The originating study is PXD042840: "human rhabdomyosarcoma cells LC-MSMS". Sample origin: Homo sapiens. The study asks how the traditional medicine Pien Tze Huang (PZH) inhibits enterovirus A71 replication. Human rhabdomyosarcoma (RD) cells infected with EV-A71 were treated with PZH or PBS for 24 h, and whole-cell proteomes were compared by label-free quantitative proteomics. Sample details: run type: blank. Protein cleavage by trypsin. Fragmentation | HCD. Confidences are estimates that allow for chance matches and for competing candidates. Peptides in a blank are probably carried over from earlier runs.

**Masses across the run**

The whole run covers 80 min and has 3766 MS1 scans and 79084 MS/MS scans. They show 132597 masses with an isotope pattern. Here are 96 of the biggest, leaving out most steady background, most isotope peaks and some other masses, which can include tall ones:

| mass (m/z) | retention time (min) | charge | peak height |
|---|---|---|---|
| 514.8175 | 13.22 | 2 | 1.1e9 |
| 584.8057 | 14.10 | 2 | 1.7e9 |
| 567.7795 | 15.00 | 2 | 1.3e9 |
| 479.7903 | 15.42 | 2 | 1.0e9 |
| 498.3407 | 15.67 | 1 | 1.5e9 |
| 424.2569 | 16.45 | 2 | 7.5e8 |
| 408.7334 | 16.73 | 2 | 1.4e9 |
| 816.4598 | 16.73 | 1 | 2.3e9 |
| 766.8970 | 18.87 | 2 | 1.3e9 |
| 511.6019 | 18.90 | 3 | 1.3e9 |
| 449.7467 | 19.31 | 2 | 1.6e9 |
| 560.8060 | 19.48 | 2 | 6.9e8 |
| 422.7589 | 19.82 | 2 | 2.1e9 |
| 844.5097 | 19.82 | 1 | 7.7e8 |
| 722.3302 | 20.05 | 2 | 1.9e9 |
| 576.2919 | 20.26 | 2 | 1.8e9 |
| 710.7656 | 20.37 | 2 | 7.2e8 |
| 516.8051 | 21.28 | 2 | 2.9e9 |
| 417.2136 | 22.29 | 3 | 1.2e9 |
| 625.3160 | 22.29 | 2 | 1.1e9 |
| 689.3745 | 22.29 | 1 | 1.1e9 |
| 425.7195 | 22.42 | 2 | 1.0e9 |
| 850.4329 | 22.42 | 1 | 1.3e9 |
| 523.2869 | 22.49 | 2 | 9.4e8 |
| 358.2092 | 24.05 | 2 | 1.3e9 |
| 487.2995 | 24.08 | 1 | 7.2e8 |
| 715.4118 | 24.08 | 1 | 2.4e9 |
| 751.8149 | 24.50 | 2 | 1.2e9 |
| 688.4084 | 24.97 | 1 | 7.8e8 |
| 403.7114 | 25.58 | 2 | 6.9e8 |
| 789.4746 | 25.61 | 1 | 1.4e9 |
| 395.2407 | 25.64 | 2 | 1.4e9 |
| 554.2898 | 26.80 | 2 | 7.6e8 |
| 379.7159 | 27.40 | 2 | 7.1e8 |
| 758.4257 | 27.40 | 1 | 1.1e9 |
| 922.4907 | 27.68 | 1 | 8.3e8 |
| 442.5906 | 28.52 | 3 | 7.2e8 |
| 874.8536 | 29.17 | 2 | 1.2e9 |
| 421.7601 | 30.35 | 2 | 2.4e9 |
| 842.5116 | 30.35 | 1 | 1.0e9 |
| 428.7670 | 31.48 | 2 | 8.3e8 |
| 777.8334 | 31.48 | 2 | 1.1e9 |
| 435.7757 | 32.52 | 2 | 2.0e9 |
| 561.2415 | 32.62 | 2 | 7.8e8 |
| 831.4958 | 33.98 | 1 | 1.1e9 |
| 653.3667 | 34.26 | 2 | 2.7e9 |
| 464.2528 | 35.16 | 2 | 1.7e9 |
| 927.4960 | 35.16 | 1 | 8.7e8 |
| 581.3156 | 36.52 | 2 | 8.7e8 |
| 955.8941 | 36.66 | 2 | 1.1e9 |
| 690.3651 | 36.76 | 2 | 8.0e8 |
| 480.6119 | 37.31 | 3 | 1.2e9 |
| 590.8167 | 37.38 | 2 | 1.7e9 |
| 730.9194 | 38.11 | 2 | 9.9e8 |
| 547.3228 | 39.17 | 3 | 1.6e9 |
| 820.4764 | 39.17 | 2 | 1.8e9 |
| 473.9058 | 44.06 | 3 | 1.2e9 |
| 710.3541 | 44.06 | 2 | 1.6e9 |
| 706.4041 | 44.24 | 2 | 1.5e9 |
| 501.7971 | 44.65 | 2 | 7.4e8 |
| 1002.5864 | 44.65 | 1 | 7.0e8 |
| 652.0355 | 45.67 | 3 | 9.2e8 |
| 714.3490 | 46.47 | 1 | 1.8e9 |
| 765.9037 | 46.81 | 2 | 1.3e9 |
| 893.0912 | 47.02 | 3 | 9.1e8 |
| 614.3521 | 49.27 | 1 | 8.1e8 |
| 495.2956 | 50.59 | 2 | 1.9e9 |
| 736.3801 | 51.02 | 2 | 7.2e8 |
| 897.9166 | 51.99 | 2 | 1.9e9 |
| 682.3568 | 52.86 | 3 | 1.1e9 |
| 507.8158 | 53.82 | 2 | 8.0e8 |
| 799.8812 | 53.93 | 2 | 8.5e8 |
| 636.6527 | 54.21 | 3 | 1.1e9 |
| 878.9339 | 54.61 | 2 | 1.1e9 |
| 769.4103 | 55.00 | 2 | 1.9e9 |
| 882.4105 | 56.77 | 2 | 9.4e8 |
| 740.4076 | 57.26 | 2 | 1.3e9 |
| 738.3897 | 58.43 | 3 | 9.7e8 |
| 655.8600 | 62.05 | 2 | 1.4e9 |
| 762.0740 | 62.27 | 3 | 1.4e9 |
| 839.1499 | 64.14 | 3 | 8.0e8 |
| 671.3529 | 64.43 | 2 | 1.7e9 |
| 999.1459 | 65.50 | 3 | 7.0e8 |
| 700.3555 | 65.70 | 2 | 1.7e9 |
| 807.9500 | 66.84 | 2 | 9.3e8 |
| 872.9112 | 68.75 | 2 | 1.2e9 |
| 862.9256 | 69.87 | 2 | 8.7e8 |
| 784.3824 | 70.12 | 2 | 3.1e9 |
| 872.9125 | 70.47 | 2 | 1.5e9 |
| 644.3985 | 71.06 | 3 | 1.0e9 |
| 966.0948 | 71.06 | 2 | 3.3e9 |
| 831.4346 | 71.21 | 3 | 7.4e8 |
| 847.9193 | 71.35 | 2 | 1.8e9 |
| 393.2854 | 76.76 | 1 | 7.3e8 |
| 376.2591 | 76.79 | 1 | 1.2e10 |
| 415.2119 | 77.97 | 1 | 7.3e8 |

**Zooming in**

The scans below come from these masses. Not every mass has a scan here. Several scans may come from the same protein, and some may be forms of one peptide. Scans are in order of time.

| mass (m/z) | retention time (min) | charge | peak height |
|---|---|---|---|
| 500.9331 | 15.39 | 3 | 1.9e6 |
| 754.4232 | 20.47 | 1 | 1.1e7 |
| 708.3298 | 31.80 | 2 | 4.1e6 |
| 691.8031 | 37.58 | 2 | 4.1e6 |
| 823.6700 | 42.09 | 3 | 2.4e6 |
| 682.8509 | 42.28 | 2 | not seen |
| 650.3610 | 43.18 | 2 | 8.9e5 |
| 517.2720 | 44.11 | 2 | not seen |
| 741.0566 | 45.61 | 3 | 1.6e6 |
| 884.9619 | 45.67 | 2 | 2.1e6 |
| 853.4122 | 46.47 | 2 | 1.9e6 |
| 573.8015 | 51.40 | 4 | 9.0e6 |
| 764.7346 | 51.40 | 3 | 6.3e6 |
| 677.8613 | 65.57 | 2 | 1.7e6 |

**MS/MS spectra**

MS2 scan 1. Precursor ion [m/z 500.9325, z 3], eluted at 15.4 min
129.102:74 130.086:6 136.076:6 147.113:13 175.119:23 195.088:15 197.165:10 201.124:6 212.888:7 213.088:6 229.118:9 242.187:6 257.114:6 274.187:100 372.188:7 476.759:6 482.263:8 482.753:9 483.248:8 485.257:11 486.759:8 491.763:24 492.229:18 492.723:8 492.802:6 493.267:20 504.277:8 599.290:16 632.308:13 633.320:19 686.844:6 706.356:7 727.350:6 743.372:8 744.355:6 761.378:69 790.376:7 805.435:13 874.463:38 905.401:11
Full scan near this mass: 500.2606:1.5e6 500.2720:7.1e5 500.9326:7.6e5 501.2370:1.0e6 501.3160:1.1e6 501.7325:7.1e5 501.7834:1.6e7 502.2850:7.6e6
Putative peptide: KHC[Carbamidomethyl]SDKEVVSLAK (prob. 90%)
Fragment matches: y1-H2O (129.102), y1-NH3 (130.086), y1 (147.113), y2-NH3 (201.124), b4²⁺ (257.114), b8²⁺ (492.723), b11-H2O²⁺ (633.320), y12²⁺ (686.844)

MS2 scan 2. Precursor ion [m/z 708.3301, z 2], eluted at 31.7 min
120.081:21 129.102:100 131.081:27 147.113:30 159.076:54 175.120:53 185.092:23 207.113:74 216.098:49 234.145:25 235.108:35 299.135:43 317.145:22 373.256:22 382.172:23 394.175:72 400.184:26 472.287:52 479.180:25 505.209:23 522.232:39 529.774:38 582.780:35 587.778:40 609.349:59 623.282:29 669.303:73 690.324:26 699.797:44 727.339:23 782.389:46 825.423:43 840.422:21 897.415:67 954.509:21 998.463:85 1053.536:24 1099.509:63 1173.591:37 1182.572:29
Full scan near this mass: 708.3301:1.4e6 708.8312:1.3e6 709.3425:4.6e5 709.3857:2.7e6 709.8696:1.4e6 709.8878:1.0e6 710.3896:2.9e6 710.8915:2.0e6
Putative peptide: TGGTTTDLFQC[Carbamidomethyl]SK (prob. 99%)
Fragment matches: imm F (120.081), y1-H2O (129.102), a2 (131.081), y1 (147.113), b2 (159.076), b3 (216.098), y2 (234.145), b4-H2O (299.135), b4 (317.145), y3 (394.175), b5-H2O (400.184), y4-NH3 (505.209), y4 (522.232), y5 (669.303), y6 (782.389), y7 (897.415), y8 (998.463), y9 (1099.509)

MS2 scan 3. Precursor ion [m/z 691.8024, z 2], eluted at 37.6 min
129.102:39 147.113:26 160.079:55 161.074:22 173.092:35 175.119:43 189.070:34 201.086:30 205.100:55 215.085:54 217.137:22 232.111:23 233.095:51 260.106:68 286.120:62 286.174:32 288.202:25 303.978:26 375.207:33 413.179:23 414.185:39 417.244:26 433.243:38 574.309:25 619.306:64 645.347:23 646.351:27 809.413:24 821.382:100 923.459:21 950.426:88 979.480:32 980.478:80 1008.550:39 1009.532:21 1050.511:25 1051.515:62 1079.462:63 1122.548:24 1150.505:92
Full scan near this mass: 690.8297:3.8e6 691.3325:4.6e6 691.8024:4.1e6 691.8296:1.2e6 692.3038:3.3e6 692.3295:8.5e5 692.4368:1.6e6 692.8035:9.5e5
Putative peptide: MTAEEMASDELR (prob. 99%)
Fragment matches: int(TA) (173.092), y1 (175.119), int(AE) (201.086), a2 (205.100), b2-H2O (215.085), b2 (233.095), b3-H2O (286.120), y2 (288.202), y3 (417.244), y5 (619.306), y7 (821.382), y8 (950.426), y9 (1079.462), y10 (1150.505)
Likely also present: GMAAAGNYAWVNR (2+), giving b2 (189.070), b3 (260.106), y4 (574.309), y5 (645.347), y8 (979.480), y9 (1050.511)

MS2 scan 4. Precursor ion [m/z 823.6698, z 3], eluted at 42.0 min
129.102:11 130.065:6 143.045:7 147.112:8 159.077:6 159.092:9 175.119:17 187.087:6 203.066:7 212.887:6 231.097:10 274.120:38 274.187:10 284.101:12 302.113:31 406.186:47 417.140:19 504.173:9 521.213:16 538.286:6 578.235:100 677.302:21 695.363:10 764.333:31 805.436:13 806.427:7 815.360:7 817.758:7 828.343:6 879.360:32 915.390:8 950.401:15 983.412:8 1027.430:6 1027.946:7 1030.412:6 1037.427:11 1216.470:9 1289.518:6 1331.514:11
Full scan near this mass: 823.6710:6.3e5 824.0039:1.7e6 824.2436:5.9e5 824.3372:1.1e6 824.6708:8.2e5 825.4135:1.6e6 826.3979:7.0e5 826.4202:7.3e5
Putative peptide: DWDSPYSHDLDTSADSVGN[Deamidated]AC[Carbamidomethyl]R (prob. 99%)
Fragment matches: int(SA) (159.077), imm W (159.092), y1 (175.119), int(DS) (203.066), a2 (274.120), b2-H2O (284.101), b2 (302.113), y3 (406.186), b3 (417.140), b4 (504.173), y4 (521.213), y5 (578.235), y6 (677.302), y7 (764.333), y8 (879.360), y9 (950.401), y18²⁺ (983.412), y10 (1037.427), b11 (1331.514)

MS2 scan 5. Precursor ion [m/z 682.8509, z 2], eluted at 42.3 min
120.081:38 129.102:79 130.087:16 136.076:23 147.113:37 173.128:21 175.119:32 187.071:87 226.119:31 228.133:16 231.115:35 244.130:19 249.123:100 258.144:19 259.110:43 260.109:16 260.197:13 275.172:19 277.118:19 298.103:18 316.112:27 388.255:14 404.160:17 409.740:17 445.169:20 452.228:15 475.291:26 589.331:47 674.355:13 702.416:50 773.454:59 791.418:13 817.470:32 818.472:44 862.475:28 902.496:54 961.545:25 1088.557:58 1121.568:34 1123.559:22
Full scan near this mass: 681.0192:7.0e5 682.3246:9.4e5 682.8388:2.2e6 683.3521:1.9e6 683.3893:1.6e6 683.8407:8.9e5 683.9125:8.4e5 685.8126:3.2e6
Putative peptide: DKC[Carbamidomethyl]VEMLSAALK (prob. 90%)
Fragment matches: y1-H2O (129.102), y1-NH3 (130.087), y1 (147.113), b2-H2O (226.119), b2 (244.130), y2 (260.197), b3 (404.160), y8 (862.475), y9 (961.545), y10 (1121.568)
Likely also present: EFGEEALNSLQK (2+), giving y2 (275.172), b2 (277.118), y3 (388.255), y4 (475.291), y5 (589.331), y6 (702.416), y7 (773.454), y8 (902.496), y10 (1088.557)

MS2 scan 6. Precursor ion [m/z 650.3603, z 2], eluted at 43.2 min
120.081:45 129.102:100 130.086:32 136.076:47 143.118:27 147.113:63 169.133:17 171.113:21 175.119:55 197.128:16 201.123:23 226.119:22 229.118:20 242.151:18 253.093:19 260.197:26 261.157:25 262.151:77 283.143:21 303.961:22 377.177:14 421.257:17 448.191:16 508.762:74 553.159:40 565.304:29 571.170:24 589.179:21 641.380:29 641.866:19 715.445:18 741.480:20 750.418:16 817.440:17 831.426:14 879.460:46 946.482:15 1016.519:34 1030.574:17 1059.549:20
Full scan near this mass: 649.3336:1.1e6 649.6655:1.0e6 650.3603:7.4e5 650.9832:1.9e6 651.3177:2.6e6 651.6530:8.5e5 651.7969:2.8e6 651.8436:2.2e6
Putative peptide: GILHENFQTLK (prob. 99%)
Fragment matches: imm F (120.081), y1-H2O (129.102), y1-NH3 (130.086), a2 (143.118), y1 (147.113), b2 (171.113), y2 (260.197), b4 (421.257), y8²⁺ (508.762), y9²⁺ (565.304), y6 (750.418), y7 (879.460), y8 (1016.519)

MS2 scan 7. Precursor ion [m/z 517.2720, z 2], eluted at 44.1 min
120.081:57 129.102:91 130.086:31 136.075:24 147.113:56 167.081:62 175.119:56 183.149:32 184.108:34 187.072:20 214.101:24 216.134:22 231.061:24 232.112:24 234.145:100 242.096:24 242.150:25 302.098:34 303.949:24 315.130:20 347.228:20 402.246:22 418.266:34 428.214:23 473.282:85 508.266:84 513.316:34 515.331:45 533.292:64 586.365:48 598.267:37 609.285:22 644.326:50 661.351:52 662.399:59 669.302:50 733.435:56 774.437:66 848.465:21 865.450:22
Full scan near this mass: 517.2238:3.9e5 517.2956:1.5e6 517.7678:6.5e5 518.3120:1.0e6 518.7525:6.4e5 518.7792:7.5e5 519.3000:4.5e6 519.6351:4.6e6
Putative peptide: QMINLAESK (prob. 99%)
Fragment matches: y1-H2O (129.102), y1-NH3 (130.086), y1 (147.113), y2-H2O (216.134), a2 (232.112), y2 (234.145), b2-H2O (242.096), int(NLAE) (428.214), parent-H2O²⁺ (508.266), y6-NH3 (644.326), y6 (661.351), y7 (774.437)

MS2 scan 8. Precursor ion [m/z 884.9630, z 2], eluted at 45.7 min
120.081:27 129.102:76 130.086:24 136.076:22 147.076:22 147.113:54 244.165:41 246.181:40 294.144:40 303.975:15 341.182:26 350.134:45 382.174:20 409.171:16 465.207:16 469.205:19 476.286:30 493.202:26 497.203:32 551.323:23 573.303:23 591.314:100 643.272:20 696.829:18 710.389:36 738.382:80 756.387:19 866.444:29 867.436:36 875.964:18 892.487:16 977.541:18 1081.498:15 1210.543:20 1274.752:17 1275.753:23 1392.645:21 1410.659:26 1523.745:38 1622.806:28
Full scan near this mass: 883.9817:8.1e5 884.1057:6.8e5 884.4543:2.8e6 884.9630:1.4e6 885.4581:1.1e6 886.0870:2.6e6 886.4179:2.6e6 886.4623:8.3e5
Putative peptide: FAYVAEREDELSLVK (prob. 90%)
Fragment matches: imm F (120.081), y1-H2O (129.102), y1-NH3 (130.086), imm Y (136.076), y1 (147.113), y2 (246.181), b3 (382.174), b12-H2O²⁺ (696.829), parent-H2O²⁺ (875.964), b9 (1081.498), b10 (1210.543), b12-H2O (1392.645), b12 (1410.659), b13 (1523.745), b14 (1622.806)

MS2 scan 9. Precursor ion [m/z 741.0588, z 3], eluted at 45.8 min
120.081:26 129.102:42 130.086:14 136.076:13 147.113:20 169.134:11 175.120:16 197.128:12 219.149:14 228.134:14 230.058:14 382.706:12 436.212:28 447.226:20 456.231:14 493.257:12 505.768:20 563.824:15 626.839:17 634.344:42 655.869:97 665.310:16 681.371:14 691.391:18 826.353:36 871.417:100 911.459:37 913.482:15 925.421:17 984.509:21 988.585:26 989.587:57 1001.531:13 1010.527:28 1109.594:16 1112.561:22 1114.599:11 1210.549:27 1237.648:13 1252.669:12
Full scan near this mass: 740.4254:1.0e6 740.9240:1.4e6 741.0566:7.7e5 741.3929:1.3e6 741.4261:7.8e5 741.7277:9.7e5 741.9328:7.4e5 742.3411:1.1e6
Putative peptide: RNPEAITEVVQLPNHFSNR (prob. 90%)
Fragment matches: imm F (120.081), y1 (175.120), b7-H2O²⁺ (382.706), y7²⁺ (436.212), b8-H2O²⁺ (447.226), b8²⁺ (456.231), b9²⁺ (505.768), b6 (681.371), y7 (871.417), b8 (911.459), y8 (984.509), b9 (1010.527), b10 (1109.594), y9 (1112.561), b11 (1237.648)

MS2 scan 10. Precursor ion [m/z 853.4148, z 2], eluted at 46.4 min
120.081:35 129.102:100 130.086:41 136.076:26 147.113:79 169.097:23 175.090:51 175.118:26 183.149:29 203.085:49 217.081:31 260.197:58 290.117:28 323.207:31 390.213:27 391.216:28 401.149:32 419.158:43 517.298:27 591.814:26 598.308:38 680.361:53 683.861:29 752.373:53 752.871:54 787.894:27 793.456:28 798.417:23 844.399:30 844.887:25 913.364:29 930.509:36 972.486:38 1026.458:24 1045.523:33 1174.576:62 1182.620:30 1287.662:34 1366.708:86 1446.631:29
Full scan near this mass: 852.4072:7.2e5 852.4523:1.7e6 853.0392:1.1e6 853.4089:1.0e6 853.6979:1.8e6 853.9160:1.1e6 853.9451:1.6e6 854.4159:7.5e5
Putative peptide: MASEIEDHIYQELK (prob. 99%)
Fragment matches: y1-H2O (129.102), y1-NH3 (130.086), imm Y (136.076), y1 (147.113), a2 (175.090), b2 (203.085), int(SE) (217.081), y2 (260.197), b3 (290.117), b4-H2O (401.149), b4 (419.158), y4 (517.298), y5 (680.361), y12²⁺ (752.373), y12²⁺+i (752.871), y13²⁺ (787.894), y6 (793.456), parent-H2O²⁺ (844.399), parent-NH3²⁺ (844.887), b8 (913.364), y7 (930.509), b9 (1026.458), y8 (1045.523), y9 (1174.576), y10 (1287.662), b12 (1446.631)
Likely also present: ASLPPKPGTMAAGGGGPAPLSSAAPSPLSSSLGTAGHR (4+), giving y1 (175.118), y6 (598.308), y8 (798.417), y10 (972.486), y12 (1182.620), y14 (1366.708)

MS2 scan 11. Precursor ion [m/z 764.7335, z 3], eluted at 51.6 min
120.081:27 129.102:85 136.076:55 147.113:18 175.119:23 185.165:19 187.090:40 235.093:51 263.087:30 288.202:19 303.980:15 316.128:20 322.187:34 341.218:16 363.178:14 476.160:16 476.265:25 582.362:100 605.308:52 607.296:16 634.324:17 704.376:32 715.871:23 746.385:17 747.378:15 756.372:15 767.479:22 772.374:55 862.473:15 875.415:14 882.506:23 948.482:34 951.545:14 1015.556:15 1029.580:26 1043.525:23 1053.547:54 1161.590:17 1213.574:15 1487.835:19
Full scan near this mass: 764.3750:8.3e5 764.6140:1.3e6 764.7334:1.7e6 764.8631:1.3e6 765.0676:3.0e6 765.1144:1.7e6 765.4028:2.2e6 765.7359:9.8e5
Putative peptide: MMEN[Deamidated]GIKPVYVFDGKPPQLK (prob. 85%); alternatively other (prob. 15%)
Fragment matches: imm F (120.081), y1-H2O (129.102), imm Y (136.076), y1 (147.113), a2 (235.093), b2 (263.087), y5 (582.362), y7 (767.479), y8 (882.506), y18²⁺ (1015.556), y9 (1029.580), y13 (1487.835)

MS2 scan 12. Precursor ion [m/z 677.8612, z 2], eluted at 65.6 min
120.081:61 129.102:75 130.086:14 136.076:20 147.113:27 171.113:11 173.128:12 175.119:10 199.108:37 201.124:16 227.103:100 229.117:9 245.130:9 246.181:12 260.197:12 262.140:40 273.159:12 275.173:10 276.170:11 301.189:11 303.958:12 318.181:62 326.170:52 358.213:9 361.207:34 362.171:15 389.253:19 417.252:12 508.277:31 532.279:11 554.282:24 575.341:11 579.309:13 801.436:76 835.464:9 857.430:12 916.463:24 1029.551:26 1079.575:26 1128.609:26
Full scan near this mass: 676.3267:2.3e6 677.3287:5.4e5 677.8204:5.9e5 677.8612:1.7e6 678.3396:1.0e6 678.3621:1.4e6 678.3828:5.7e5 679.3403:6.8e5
Putative peptide: PEVLDPESVELK (prob. 99%)
Fragment matches: y1-H2O (129.102), y1-NH3 (130.086), y1 (147.113), a2 (199.108), int(EV-CO) (201.124), b2 (227.103), int(EV) (229.117), y2 (260.197), b3 (326.170), b5 (554.282), y5 (575.341), y7 (801.436), y8 (916.463), y9 (1029.551), y10 (1128.609)

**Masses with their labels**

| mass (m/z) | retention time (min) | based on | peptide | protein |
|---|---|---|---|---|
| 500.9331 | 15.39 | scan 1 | KHC[Carbamidomethyl]SDKEVVSLAK | TCEA3 |
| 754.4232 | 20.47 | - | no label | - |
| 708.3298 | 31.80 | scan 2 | TGGTTTDLFQC[Carbamidomethyl]SK | TCEA3 |
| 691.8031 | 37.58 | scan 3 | MTAEEMASDELR | TCEA3 |
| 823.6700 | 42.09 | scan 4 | DWDSPYSHDLDTSADSVGN[Deamidated]AC[Carbamidomethyl]R | PLD3 |
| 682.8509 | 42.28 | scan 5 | DKC[Carbamidomethyl]VEMLSAALK | TCEA3 |
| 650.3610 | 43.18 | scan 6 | GILHENFQTLK | DYNC1LI1 |
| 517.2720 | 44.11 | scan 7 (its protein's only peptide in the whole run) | QMINLAESK | MORC3 (rests on one peptide) |
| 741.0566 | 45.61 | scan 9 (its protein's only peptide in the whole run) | RNPEAITEVVQLPNHFSNR | STC1 (rests on one peptide) |
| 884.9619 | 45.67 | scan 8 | FAYVAEREDELSLVK | NCK2 |
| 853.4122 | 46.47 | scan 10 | MASEIEDHIYQELK | TCEA3 |
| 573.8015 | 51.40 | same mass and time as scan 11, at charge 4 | MMEN[Deamidated]GIKPVYVFDGKPPQLK | FEN1 |
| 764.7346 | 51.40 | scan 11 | MMEN[Deamidated]GIKPVYVFDGKPPQLK | FEN1 |
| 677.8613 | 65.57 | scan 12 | PEVLDPESVELK | FEN1 |

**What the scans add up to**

- Scans 1, 2, 3, 5 and 10: 5 peptides of Transcription elongation factor A protein 3 (TCEA3, O75764). These scans cover residues 57-69, 189-200, 215-228, 270-281 and 300-312 of its 348 residues.
- Scans 11 and 12: 2 peptides of Flap endonuclease 1 (FEN1, P39748). These scans cover residues 74-93 and 286-297 of its 380 residues.